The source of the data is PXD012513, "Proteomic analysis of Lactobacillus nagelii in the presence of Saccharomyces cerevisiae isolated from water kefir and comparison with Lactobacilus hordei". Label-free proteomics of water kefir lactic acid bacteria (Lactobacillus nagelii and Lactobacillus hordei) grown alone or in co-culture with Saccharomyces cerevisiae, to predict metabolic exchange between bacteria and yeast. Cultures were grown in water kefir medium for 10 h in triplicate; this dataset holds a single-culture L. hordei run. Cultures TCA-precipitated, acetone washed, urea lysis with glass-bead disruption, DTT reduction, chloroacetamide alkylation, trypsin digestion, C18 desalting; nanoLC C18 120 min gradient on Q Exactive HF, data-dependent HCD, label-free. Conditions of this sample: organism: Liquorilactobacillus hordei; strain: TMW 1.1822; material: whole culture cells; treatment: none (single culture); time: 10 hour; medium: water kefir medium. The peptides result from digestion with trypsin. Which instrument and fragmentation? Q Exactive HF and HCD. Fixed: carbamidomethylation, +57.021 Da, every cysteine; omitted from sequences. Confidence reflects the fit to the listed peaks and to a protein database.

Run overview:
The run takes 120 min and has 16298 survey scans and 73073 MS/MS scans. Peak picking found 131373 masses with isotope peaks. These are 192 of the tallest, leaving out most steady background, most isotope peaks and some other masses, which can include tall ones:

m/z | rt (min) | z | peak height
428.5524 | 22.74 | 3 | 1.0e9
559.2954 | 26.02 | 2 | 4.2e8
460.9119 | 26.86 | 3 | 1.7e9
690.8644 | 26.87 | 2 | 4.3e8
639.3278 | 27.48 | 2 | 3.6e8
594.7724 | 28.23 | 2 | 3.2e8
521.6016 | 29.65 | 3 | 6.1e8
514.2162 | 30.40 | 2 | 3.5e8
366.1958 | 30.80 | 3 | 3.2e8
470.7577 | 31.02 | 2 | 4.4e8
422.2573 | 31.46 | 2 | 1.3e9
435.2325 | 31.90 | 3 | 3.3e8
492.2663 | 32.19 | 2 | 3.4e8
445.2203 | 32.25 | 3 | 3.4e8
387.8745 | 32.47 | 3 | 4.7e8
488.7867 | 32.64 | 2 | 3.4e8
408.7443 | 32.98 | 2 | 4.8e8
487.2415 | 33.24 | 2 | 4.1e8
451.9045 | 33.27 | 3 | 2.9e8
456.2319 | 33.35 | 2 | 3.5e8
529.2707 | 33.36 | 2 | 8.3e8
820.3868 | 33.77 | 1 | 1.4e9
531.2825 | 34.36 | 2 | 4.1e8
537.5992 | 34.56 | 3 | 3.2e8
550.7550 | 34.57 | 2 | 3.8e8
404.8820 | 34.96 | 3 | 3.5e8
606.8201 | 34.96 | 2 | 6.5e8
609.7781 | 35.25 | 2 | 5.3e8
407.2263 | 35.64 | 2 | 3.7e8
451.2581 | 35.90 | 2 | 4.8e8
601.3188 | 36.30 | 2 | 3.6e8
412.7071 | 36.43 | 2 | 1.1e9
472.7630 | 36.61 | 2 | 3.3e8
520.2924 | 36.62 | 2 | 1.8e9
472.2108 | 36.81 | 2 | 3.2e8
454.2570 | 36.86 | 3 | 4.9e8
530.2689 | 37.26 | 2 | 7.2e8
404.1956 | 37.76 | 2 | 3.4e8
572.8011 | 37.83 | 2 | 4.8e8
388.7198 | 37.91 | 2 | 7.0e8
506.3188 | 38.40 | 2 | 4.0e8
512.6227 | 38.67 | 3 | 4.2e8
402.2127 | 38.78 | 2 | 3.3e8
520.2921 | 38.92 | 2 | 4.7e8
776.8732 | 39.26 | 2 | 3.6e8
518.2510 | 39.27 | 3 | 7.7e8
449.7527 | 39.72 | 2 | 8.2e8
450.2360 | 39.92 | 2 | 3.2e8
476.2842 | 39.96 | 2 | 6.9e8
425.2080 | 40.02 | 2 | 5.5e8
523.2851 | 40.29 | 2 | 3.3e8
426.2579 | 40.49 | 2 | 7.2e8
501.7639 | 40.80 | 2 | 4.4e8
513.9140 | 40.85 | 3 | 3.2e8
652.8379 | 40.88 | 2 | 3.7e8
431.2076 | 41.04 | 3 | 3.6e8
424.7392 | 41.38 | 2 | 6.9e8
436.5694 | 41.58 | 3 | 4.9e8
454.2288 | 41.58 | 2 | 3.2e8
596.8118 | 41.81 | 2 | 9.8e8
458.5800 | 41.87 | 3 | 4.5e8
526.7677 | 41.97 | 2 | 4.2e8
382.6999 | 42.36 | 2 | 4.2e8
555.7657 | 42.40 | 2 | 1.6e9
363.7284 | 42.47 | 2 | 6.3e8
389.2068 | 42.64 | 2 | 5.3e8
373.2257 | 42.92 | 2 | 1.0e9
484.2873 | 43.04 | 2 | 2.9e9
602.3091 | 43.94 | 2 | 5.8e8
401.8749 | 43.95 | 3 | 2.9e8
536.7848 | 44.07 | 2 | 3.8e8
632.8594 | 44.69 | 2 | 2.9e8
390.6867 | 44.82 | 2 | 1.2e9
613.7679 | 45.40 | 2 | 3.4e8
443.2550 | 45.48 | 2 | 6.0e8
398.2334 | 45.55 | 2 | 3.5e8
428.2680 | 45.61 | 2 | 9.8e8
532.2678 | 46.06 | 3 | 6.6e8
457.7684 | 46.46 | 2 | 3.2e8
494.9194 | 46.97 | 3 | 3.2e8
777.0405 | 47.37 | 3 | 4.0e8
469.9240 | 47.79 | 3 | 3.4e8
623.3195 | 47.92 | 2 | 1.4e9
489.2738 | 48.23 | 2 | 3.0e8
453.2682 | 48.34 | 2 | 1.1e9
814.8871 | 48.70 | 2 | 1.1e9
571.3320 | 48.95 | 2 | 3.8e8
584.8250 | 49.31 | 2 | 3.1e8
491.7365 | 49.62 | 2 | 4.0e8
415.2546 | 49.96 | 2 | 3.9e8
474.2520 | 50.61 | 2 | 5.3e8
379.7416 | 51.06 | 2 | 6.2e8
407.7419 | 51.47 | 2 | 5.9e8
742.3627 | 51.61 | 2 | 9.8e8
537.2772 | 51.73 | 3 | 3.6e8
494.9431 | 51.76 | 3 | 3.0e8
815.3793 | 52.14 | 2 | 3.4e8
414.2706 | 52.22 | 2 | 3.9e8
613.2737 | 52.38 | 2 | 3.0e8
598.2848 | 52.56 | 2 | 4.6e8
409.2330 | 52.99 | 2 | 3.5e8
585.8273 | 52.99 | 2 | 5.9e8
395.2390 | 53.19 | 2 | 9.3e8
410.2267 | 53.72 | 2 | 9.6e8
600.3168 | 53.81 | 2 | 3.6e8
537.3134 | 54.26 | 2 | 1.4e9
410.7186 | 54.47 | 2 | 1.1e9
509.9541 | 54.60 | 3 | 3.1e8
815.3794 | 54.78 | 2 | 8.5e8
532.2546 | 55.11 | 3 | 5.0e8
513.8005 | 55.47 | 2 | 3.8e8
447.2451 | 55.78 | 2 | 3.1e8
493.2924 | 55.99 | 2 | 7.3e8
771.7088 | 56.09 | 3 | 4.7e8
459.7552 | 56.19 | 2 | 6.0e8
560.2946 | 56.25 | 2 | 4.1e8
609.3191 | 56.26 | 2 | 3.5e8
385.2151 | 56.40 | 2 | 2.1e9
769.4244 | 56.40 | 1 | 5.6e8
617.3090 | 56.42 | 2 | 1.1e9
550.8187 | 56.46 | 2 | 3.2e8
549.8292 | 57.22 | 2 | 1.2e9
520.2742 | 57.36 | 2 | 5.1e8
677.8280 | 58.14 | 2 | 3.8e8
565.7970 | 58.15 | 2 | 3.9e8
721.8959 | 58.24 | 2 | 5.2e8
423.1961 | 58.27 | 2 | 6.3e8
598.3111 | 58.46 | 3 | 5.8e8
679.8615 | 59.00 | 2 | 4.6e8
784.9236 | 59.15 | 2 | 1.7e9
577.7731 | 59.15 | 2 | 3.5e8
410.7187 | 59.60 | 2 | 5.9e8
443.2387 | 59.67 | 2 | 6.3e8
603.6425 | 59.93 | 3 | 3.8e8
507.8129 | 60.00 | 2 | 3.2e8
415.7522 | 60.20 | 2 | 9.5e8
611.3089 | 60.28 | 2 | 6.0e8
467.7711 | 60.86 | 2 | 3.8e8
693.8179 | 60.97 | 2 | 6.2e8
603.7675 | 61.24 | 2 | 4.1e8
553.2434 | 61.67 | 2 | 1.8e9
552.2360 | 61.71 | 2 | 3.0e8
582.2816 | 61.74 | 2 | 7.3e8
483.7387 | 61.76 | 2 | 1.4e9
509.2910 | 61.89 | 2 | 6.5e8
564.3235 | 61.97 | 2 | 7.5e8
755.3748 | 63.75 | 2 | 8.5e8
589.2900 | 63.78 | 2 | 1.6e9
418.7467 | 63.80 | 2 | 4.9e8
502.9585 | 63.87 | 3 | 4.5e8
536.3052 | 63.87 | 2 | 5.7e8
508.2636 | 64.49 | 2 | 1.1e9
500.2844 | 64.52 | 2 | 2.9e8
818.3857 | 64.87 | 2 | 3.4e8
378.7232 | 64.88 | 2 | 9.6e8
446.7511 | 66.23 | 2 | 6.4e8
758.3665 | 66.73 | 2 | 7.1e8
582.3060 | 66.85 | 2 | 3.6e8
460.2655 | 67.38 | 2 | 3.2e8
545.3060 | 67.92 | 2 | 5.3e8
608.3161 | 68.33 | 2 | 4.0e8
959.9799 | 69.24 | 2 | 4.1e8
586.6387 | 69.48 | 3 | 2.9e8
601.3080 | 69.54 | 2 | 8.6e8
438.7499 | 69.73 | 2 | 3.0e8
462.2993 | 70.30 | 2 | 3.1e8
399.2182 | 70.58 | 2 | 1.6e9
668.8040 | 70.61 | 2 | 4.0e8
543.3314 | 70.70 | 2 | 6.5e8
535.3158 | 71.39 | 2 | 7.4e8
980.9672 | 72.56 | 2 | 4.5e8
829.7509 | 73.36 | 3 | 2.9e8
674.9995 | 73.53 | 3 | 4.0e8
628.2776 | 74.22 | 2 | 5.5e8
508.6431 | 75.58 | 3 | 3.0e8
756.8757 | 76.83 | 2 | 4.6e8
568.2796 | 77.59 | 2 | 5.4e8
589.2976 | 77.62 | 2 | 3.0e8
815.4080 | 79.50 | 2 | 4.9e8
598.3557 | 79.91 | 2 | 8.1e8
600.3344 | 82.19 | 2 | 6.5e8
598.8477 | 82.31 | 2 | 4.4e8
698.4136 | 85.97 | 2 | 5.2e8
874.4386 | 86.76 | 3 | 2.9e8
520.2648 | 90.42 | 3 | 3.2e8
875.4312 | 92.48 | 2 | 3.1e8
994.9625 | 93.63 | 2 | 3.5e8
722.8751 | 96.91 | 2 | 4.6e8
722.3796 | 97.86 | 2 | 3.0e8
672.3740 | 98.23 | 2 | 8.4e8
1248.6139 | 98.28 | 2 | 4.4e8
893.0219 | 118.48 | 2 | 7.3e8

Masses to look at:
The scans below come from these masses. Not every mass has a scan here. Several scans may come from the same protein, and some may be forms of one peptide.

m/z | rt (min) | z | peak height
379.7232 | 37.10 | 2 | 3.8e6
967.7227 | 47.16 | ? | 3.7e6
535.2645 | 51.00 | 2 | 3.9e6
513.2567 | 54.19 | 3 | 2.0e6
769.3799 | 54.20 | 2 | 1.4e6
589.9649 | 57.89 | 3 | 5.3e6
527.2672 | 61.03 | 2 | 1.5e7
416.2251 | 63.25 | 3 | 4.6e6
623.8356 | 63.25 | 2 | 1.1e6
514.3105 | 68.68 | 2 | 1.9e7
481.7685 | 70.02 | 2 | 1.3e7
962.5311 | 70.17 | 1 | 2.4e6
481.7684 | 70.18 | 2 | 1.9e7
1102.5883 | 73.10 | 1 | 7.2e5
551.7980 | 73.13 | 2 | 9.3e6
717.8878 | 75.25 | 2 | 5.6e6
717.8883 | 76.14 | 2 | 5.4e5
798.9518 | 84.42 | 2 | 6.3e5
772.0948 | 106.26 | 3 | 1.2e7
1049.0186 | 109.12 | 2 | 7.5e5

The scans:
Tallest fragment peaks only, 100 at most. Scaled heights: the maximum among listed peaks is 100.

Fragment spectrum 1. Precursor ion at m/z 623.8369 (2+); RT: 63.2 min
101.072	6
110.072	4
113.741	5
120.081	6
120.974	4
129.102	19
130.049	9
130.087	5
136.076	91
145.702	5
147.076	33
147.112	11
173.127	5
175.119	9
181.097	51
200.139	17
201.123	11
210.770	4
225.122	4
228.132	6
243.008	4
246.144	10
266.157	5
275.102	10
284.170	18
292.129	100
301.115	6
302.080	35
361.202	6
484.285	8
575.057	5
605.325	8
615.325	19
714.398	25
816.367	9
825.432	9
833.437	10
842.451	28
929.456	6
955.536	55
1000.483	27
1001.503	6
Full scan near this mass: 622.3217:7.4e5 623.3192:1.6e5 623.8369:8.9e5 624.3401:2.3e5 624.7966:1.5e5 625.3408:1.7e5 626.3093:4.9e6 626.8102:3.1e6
ID: YQIQVMSLHK
Certainty: 99%
Protein: DUF2179 domain-containing protein (BSQ49_08900, A0A3Q8CYZ5, Liquorilactobacillus hordei)
Fragment ions: 292.129 b2; 136.076 imm(Y); 955.536 y8; 842.451 y7; 714.398 y6; 129.102 y1-H2O; 615.325 y5; 284.170 y2; 200.139 int(QV-CO); 201.123 int(SL); 147.112 y1; 275.102 b2-NH3; 825.432 y7-NH3; 484.285 y4; 101.072 imm(Q); 228.132 int(QV); 173.127 int(SL-CO); 130.087 y1-NH3; 110.072 imm(H)

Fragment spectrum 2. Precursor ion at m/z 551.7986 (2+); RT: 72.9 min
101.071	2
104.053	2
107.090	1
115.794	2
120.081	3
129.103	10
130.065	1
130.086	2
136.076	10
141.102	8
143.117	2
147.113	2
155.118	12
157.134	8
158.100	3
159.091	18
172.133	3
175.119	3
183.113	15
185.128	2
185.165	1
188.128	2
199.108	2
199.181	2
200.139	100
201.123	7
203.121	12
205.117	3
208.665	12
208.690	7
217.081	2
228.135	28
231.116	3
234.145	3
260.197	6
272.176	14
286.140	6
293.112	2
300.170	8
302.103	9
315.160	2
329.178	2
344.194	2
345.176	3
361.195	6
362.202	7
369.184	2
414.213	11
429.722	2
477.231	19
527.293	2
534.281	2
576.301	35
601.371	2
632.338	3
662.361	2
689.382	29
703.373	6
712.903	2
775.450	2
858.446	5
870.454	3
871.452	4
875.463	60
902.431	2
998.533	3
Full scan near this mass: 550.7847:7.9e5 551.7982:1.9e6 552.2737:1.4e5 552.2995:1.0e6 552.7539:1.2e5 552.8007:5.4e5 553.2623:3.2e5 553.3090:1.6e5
ID: NIWIVDQSK
Certainty: 99%
Protein: Ribose-5-phosphate isomerase A (rpiA, A0A3Q8C8V6, Liquorilactobacillus hordei)
Fragment ions: 200.139 a2; 875.463 y7; 576.301 y5; 689.382 y6; 228.135 b2; 477.231 y4; 159.091 imm(W); 272.176 int(IW-CO); 414.213 b3; 129.103 y1-H2O; 300.170 int(IW); 362.202 y3; 234.145 y2; 345.176 y3-NH3; 101.071 imm(Q); 429.722 y7-NH3 2+; 344.194 y3-H2O; 147.113 y1; 130.086 y1-NH3; 527.293 b4

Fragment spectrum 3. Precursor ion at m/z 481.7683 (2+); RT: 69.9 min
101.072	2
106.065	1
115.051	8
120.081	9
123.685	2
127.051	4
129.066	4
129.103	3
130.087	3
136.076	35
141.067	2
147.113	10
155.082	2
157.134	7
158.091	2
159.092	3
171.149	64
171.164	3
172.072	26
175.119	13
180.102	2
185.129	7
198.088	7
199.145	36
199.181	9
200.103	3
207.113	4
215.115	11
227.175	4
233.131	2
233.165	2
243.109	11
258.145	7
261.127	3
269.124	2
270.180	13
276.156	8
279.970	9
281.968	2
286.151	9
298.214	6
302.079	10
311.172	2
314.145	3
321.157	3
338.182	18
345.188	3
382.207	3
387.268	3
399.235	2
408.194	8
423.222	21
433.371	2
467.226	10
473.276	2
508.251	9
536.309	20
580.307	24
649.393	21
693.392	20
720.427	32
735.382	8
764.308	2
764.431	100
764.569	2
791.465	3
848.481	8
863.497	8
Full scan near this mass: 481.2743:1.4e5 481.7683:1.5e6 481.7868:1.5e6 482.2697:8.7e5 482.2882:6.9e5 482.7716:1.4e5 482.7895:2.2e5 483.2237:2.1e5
ID: GGGAALLFEK
Certainty: 99%
Protein: Ribose-5-phosphate isomerase A (rpiA, A0A3Q8C8V6, Liquorilactobacillus hordei)
Fragment ions: 720.427 y6; 172.072 b3; 649.393 y5; 423.222 y3; 536.309 y4; 215.115 a4; 243.109 b4; 147.113 y1; 120.081 imm(F); 286.151 a5; 848.481 y8; 115.051 b2; 276.156 y2; 258.145 y2-H2O; 298.214 int(ALL); 129.103 y1-H2O; 130.087 y1-NH3; 791.465 y7; 200.103 int(GAA); 314.145 b5
Further peaks fit a co-eluting peptide: VVALIEYR, 2+, precursor 481.79. Ions: 175.119 y1; 199.145 b2; 270.180 b3; 338.182 y2; 467.226 y3; 580.307 y4; 693.392 y5; 764.431 y6; 863.497 y7

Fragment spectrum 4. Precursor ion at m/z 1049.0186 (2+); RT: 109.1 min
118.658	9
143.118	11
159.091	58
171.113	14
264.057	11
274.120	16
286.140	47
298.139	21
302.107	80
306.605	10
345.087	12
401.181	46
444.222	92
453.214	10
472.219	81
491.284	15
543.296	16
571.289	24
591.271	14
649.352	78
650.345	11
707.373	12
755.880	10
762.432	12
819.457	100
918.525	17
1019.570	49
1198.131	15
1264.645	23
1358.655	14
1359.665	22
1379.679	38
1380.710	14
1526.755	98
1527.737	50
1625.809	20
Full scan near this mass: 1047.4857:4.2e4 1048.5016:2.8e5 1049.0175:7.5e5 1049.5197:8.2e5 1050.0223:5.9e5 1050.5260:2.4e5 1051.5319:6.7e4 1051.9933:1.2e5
ID: AVDWVFDNMTVGLGTGSTVK
Certainty: 99%
Protein: Ribose-5-phosphate isomerase A (rpiA, A0A3Q8C8V6, Liquorilactobacillus hordei)
Fragment ions: 819.457 y9; 1526.755 y15; 444.222 a4; 472.219 b4; 649.352 y7; 159.091 imm(W); 1019.570 y11; 286.140 b3; 401.181 int(VDW); 1379.679 y14; 571.289 b5; 1264.645 y13; 1625.809 y16; 918.525 y10; 543.296 a5; 491.284 y5; 171.113 b2; 762.432 y8; 143.118 a2

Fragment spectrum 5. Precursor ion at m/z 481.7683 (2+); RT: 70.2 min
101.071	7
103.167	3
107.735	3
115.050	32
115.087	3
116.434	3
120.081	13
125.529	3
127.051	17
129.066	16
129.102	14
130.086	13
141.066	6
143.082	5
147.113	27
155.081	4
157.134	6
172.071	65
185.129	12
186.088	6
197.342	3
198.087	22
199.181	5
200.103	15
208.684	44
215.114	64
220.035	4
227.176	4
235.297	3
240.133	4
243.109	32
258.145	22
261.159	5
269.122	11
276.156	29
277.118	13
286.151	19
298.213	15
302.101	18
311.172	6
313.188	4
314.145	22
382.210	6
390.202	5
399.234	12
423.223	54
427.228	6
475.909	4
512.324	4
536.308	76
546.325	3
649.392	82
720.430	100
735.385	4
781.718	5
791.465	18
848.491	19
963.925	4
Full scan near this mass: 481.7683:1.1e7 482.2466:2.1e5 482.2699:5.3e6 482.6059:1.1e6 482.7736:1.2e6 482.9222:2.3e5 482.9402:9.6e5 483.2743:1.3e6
Same precursor as scan 3 and at about the same time. Recurring here: scan 3's y1, y2, y3, y4, y5, y6, y7 and y8.
ID: GGGAALLFEK
Certainty: 99%
Protein: Ribose-5-phosphate isomerase A (rpiA, A0A3Q8C8V6, Liquorilactobacillus hordei)
Fragment ions: 720.430 y6; 649.392 y5; 536.308 y4; 172.071 b3; 215.114 a4; 423.223 y3; 243.109 b4; 115.050 b2; 276.156 y2; 147.113 y1; 314.145 b5; 258.145 y2-H2O; 286.151 a5; 848.491 y8; 791.465 y7; 129.066 int(GA); 298.213 int(ALL); 200.103 int(GAA); 129.102 y1-H2O; 120.081 imm(F); 130.086 y1-NH3; 277.118 int(FE); 185.129 int(AL); 399.234 a6; 101.071 int(GA-CO); 186.088 int(GGA); 157.134 int(AL-CO); 427.228 b6; 143.082 int(AA); 390.202 int(LFE); 261.159 int(LF); 199.181 int(LL-CO); 313.188 int(GAAL); 227.176 int(LL); 115.087 int(AA-CO)

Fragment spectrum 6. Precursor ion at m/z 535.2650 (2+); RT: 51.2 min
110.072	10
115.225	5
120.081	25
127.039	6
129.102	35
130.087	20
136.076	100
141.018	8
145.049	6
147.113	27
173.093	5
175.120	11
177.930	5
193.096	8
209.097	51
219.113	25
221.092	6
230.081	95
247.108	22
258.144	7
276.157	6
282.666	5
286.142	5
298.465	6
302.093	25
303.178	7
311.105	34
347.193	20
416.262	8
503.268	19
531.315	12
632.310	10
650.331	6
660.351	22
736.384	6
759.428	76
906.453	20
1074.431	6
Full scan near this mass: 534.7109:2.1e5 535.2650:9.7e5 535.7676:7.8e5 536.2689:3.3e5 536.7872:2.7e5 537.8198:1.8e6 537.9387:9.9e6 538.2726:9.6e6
ID: YM[+15.9949]VEALAEK
Certainty: 99%
Protein: Ribose-5-phosphate isomerase A (rpiA, A0A3Q8C8V6, Liquorilactobacillus hordei)
Fragment ions: 136.076 imm(Y); 759.428 y7; 129.102 y1-H2O; 311.105 b2; 147.113 y1; 660.351 y6; 247.108 b2-CH4SO; 347.193 y3; 906.453 y8; 130.087 y1-NH3; 503.268 parent-CH4SO 2+; 531.315 y5; 258.144 y2-H2O; 276.157 y2

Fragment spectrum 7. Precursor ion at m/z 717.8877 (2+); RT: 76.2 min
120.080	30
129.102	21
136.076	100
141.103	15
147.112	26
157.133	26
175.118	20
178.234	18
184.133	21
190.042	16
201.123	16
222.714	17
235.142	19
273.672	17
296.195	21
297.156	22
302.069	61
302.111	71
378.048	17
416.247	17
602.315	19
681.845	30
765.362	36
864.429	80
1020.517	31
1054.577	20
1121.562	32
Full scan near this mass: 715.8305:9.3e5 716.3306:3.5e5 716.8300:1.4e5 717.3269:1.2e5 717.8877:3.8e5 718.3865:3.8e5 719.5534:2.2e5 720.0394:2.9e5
ID: LSITGVVTSEETAK
Certainty: 90%
Protein: Ribose-5-phosphate isomerase A (rpiA, A0A3Q8C8V6, Liquorilactobacillus hordei)
Fragment ions: 864.429 y8; 765.362 y7; 1121.562 y11; 1020.517 y10; 147.112 y1; 296.195 b3-H2O; 129.102 y1-H2O; 201.123 b2

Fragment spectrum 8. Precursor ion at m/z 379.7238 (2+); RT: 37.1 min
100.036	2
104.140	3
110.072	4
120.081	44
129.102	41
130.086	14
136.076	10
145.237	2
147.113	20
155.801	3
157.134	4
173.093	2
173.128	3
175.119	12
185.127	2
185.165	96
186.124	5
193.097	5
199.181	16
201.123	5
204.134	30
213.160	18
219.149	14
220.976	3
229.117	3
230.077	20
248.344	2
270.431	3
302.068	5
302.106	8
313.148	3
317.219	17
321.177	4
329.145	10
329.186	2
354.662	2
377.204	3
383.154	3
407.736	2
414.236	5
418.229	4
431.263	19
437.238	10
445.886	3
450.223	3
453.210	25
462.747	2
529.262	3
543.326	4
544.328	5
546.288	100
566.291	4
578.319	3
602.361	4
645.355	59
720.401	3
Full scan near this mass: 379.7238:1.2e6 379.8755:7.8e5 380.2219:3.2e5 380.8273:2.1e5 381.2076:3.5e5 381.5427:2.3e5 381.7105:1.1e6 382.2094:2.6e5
ID: LVDNLGK
Certainty: 99%
Protein: Ribose-5-phosphate isomerase A (rpiA, A0A3Q8C8V6, Liquorilactobacillus hordei)
Fragment ions: 546.288 y5; 185.165 a2; 645.355 y6; 129.102 y1-H2O; 204.134 y2; 230.077 int(DN); 147.113 y1; 431.263 y4; 213.160 b2; 317.219 y3; 130.086 y1-NH3; 329.145 int(VDN); 414.236 y4-NH3; 186.124 y2-H2O; 529.262 y5-NH3

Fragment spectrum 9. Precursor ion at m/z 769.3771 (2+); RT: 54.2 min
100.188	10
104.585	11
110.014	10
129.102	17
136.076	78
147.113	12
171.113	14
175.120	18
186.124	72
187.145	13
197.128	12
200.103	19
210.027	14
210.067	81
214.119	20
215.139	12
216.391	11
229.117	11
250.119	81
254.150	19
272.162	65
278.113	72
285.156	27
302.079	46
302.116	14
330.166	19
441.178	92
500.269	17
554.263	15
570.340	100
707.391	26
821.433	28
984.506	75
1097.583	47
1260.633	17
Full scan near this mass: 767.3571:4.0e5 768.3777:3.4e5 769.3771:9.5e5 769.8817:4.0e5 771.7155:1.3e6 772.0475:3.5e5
ID: NYYIYNHPANIR
Certainty: 99%
Protein: DUF3781 domain-containing protein (BSQ49_10555, A0A3S6QRA6, Liquorilactobacillus hordei)
Fragment ions: 570.340 y5; 441.178 b3; 250.119 a2; 136.076 imm(Y); 984.506 y8; 278.113 b2; 1097.583 y9; 821.433 y7; 707.391 y6; 175.120 y1; 1260.633 y10; 554.263 b4

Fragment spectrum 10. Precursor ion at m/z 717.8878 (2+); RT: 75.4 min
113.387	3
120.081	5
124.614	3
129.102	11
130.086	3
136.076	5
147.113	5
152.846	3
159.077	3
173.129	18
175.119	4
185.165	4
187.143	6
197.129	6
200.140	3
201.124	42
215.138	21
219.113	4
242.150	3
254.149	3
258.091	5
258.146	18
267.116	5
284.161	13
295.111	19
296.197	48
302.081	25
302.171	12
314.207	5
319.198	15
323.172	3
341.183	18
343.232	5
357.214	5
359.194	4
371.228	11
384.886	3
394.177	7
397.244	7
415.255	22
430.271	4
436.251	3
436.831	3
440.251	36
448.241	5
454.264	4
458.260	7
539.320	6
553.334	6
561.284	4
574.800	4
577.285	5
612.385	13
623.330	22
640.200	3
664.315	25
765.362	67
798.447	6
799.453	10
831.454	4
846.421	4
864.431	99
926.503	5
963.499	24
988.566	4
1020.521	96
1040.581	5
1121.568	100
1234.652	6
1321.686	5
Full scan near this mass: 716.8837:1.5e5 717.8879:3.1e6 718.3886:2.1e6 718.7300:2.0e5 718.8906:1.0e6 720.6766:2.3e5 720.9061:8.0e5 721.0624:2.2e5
Same precursor as scan 7. Shared peaks include scan 7's b2, y1, y7, y8, y10 and y11.
ID: LSITGVVTSEETAK
Certainty: 99%
Protein: Ribose-5-phosphate isomerase A (rpiA, A0A3Q8C8V6, Liquorilactobacillus hordei)
Fragment ions: 1121.568 y11; 864.431 y8; 1020.521 y10; 765.362 y7; 296.197 b3-H2O; 201.124 b2; 664.315 y6; 963.499 y9; 415.255 b4; 215.138 int(IT); 173.129 a2; 258.146 int(TGV); 319.198 y3; 302.171 y3-NH3; 129.102 y1-H2O; 371.228 int(ITGV); 397.244 b4-H2O; 1234.652 y12; 553.334 b6-H2O; 187.143 int(IT-CO); 197.129 int(IT-H2O); 147.113 y1; 448.241 y4; 1321.686 y13; 577.285 y5; 314.207 b3; 357.214 int(TGVV); 561.284 y11 2+; 454.264 b5-H2O; 359.194 int(SITG); 846.421 y8-H2O; 159.077 int(TG); 130.086 y1-NH3; 200.140 y2-H2O

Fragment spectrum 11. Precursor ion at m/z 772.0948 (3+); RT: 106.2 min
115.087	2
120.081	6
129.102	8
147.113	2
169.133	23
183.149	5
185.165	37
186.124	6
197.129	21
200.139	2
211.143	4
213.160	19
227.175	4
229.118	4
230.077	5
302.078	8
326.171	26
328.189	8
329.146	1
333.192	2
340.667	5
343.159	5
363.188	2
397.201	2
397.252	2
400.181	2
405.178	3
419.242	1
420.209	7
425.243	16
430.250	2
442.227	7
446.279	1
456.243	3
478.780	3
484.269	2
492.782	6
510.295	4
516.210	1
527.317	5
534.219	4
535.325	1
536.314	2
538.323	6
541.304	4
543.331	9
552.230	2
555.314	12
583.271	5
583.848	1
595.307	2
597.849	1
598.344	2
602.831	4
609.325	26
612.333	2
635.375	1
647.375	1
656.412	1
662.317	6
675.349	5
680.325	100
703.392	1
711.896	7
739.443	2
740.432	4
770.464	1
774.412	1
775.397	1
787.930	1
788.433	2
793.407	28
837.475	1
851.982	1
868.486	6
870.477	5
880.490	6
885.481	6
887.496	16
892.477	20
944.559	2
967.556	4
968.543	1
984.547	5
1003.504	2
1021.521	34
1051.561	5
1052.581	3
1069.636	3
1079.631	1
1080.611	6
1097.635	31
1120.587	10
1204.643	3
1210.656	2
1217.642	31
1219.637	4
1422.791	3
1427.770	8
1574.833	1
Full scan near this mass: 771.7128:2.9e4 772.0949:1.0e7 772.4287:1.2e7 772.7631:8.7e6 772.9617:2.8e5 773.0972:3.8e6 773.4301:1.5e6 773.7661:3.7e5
ID: LVDNLGKFPLPVEVIPYGSEK
Certainty: 99%
Protein: Ribose-5-phosphate isomerase A (rpiA, A0A3Q8C8V6, Liquorilactobacillus hordei)
Fragment ions: 680.325 y6; 185.165 a2; 1021.521 y9; 1217.642 y11; 1097.635 b10; 793.407 y7; 609.325 y11 2+; 326.171 int(PVE); 169.133 int(PV-CO); 197.129 int(PV); 892.477 y8; 213.160 b2; 887.496 b8; 555.314 b5; 1120.587 y10; 1427.770 y13; 129.102 y1-H2O; 328.189 b3; 442.227 b4; 420.209 y4; 711.896 b13 2+; 538.323 int(PVEVI); 662.317 y6-H2O; 186.124 int(GK); 120.081 imm(F); 492.782 b9 2+; 1080.611 b10-NH3; 880.490 y16 2+; 230.077 int(DN); 183.149 int(PL-CO); 1051.561 y19 2+; 984.547 b9; 870.477 b8-NH3; 343.159 int(DNL); 340.667 y6 2+; 527.317 a5; 583.271 y5; 740.432 b7; 534.219 int(PYGSE); 211.143 int(PL); 229.118 int(VE); 967.556 b18-H2O 2+; 1422.791 b13; 1069.636 a10; 405.178 int(PYGS); 363.188 y3; 788.433 y14 2+ iso1; 1003.504 y9-H2O; 397.201 y7 2+; 333.192 int(GKF); 147.113 y1; 612.333 b6; 484.269 b9-NH3 2+; 595.307 b6-NH3; 400.181 int(DNLG); 1574.833 y14; 329.146 int(VDN); 597.849 b11 2+; 647.375 b12 2+; 851.982 y15 2+; 635.375 int(PLPVEV); 787.930 y14 2+; 446.279 int(LGKF); 703.392 b13-NH3 2+; 775.397 y7-H2O; 1079.631 b10-H2O

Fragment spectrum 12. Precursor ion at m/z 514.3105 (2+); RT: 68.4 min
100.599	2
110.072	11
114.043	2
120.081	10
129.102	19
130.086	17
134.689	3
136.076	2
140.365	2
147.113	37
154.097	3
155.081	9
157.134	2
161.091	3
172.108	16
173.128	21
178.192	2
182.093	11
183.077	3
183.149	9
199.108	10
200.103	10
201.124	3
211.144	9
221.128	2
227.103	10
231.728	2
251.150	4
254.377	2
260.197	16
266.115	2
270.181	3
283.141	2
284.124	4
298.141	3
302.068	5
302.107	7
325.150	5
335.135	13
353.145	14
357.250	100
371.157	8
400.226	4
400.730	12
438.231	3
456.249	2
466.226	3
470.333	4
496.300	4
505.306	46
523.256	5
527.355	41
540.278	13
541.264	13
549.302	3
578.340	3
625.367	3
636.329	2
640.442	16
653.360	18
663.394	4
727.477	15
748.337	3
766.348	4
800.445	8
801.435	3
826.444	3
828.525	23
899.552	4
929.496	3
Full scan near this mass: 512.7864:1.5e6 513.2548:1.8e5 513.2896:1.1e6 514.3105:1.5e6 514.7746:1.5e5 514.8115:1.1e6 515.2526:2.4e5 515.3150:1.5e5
ID: QATSLGIPLK
Certainty: 99%
Protein: Ribose-5-phosphate isomerase A (rpiA, A0A3Q8C8V6, Liquorilactobacillus hordei)
Fragment ions: 357.250 y3; 505.306 parent-H2O 2+; 527.355 y5; 147.113 y1; 828.525 y8; 173.128 int(SL-CO); 129.102 y1-H2O; 653.360 b7-H2O; 130.086 y1-NH3; 172.108 a2; 640.442 y6; 260.197 y2; 727.477 y7; 541.264 b6-NH3; 540.278 b6-H2O; 182.093 b2-H2O; 200.103 b2; 211.144 int(IP); 183.149 int(IP-CO); 371.157 b4-NH3; 470.333 y4; 284.124 b3-NH3; 899.552 y9; 183.077 b2-NH3; 201.124 int(SL); 283.141 b3-H2O

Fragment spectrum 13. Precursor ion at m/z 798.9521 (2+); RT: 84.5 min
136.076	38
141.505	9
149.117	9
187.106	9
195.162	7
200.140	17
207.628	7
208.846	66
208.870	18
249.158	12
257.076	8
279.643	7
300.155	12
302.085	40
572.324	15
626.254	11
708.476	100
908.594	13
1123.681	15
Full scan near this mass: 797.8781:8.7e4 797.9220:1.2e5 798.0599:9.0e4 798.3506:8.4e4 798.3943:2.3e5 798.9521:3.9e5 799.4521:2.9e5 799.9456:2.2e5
ID: IDASSGGTTVPPLIIR
Certainty: 90%
Protein: DUF2179 domain-containing protein (BSQ49_08900, A0A3Q8CYZ5, Liquorilactobacillus hordei)
Fragment ions: 708.476 y6; 1123.681 y11; 908.594 y8; 300.155 b3

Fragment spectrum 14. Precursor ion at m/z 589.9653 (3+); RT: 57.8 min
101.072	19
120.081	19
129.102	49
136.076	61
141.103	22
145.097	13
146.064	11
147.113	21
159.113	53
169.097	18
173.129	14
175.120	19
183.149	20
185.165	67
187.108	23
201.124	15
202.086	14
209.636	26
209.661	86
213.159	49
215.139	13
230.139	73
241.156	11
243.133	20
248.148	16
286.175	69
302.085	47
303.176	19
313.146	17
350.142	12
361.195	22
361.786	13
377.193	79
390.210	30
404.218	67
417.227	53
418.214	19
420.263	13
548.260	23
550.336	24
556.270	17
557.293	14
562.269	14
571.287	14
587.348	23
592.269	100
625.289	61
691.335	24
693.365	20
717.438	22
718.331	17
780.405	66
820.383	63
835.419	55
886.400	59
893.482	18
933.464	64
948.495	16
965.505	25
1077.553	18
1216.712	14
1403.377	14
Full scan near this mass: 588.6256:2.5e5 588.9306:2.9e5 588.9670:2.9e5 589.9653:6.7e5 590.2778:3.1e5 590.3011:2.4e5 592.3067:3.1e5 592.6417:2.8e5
ID: NPRPCPILEVSDAGSR
Certainty: 90%
Protein: Putative hydro-lyase BSQ49_01265 (BSQ49_01265, A0A3Q8CJJ7, Liquorilactobacillus hordei)
Fragment ions: 592.269 y6; 933.464 y9; 820.383 y8; 625.289 b5; 835.419 b7; 390.210 y4; 691.335 y7; 418.214 b7 2+; 175.120 y1; 1077.553 b9; 313.146 b5 2+; 948.495 b8

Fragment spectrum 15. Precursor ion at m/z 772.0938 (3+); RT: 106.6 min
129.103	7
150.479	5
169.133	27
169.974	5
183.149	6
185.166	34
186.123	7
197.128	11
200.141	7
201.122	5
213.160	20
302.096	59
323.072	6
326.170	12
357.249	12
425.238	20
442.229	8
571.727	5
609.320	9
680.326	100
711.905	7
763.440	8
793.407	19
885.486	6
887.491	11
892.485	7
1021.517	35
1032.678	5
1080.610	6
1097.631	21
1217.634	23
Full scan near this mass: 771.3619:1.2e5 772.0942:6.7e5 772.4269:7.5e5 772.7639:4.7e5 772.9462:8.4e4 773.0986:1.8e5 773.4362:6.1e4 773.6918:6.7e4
The same precursor as scan 11 and at about the same time. Recurring here: scan 11's b10, b13 2+, y6, y7, y8, y9, y11 and y11 2+.
ID: LVDNLGKFPLPVEVIPYGSEK
Certainty: 90%
Protein: Ribose-5-phosphate isomerase A (rpiA, A0A3Q8C8V6, Liquorilactobacillus hordei)
Fragment ions: 680.326 y6; 1021.517 y9; 185.166 a2; 169.133 int(PV-CO); 1217.634 y11; 1097.631 b10; 213.160 b2; 425.238 int(PVEV); 793.407 y7; 326.170 int(PVE); 887.491 b8; 197.128 int(PV); 609.320 y11 2+; 442.229 b4; 892.485 y8; 186.123 int(GK); 129.103 y1-H2O; 711.905 b13 2+; 1080.610 b10-NH3

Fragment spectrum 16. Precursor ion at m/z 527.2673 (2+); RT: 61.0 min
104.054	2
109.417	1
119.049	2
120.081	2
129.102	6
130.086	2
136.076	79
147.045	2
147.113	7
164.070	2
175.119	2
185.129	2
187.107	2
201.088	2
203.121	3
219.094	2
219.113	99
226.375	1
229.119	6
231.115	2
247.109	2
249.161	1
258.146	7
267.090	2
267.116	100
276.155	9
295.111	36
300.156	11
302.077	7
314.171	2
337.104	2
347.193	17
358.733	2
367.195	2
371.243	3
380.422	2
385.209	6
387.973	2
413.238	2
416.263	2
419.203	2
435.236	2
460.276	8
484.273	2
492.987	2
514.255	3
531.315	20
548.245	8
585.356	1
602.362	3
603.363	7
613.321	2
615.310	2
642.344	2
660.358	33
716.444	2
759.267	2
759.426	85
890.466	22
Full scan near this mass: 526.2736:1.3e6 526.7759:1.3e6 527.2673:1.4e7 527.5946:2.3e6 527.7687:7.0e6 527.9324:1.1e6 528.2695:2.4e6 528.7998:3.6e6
Compared with scan 6, the neutral mass is about 16.00 Da lighter. The peaks in common include that scan's y1, y2, y3, y5, y6 and y7. Moved by the same mass: that scan's b2 to 295.111, y8 to 890.466.
ID: YMVEALAEK
Certainty: 99%
Protein: Ribose-5-phosphate isomerase A (rpiA, A0A3Q8C8V6, Liquorilactobacillus hordei)
Fragment ions: 267.116 a2; 759.426 y7; 136.076 imm(Y); 295.111 b2; 660.358 y6; 890.466 y8; 531.315 y5; 347.193 y3; 300.156 int(VEA); 276.155 y2; 460.276 y4; 147.113 y1; 258.146 y2-H2O; 385.209 int(EALA); 229.119 int(VE); 129.102 y1-H2O; 203.121 int(MV-CO); 642.344 y6-H2O; 413.238 int(VEAL); 201.088 int(EA); 130.086 y1-NH3; 104.054 imm(M); 185.129 int(AL); 314.171 int(EAL); 231.115 int(MV)

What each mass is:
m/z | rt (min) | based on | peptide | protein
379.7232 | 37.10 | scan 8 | LVDNLGK | rpiA
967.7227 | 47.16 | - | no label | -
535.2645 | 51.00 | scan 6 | YM[+15.9949]VEALAEK | rpiA
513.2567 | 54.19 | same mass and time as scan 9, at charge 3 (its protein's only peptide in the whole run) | NYYIYNHPANIR | DUF3781 domain-containing protein (A0A3S6QRA6) (rests on one peptide)
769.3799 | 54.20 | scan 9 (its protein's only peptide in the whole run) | NYYIYNHPANIR | DUF3781 domain-containing protein (A0A3S6QRA6) (rests on one peptide)
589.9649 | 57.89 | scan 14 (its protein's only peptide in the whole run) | NPRPCPILEVSDAGSR | Putative hydro-lyase BSQ49_01265 (A0A3Q8CJJ7) (rests on one peptide)
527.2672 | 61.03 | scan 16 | YMVEALAEK | rpiA
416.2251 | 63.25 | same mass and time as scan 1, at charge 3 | YQIQVMSLHK | DUF2179 domain-containing protein (A0A3Q8CYZ5)
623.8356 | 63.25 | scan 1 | YQIQVMSLHK | DUF2179 domain-containing protein (A0A3Q8CYZ5)
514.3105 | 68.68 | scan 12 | QATSLGIPLK | rpiA
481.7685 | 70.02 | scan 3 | GGGAALLFEK | rpiA
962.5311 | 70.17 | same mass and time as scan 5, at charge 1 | GGGAALLFEK | rpiA
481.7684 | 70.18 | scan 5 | GGGAALLFEK | rpiA
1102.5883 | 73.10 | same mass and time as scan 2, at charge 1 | NIWIVDQSK | rpiA
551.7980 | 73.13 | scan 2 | NIWIVDQSK | rpiA
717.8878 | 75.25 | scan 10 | LSITGVVTSEETAK | rpiA
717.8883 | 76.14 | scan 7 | LSITGVVTSEETAK | rpiA
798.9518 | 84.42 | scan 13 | IDASSGGTTVPPLIIR | DUF2179 domain-containing protein (A0A3Q8CYZ5)
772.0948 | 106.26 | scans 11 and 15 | LVDNLGKFPLPVEVIPYGSEK | rpiA
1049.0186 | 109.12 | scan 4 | AVDWVFDNMTVGLGTGSTVK | rpiA

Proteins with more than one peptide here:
- Scans 1 and 13: 2 peptides of DUF2179 domain-containing protein (BSQ49_08900, A0A3Q8CYZ5, Liquorilactobacillus hordei). These scans cover residues 127-142 and 198-207 of its 279 residues.
- Scans 2, 3, 4, 5, 6, 7, 8, 10, 11, 12, 15 and 16: 8 peptides of Ribose-5-phosphate isomerase A (rpiA, A0A3Q8C8V6, Liquorilactobacillus hordei). These scans cover residues 14-42, 48-71, 98-107 and 116-145 of its 227 residues.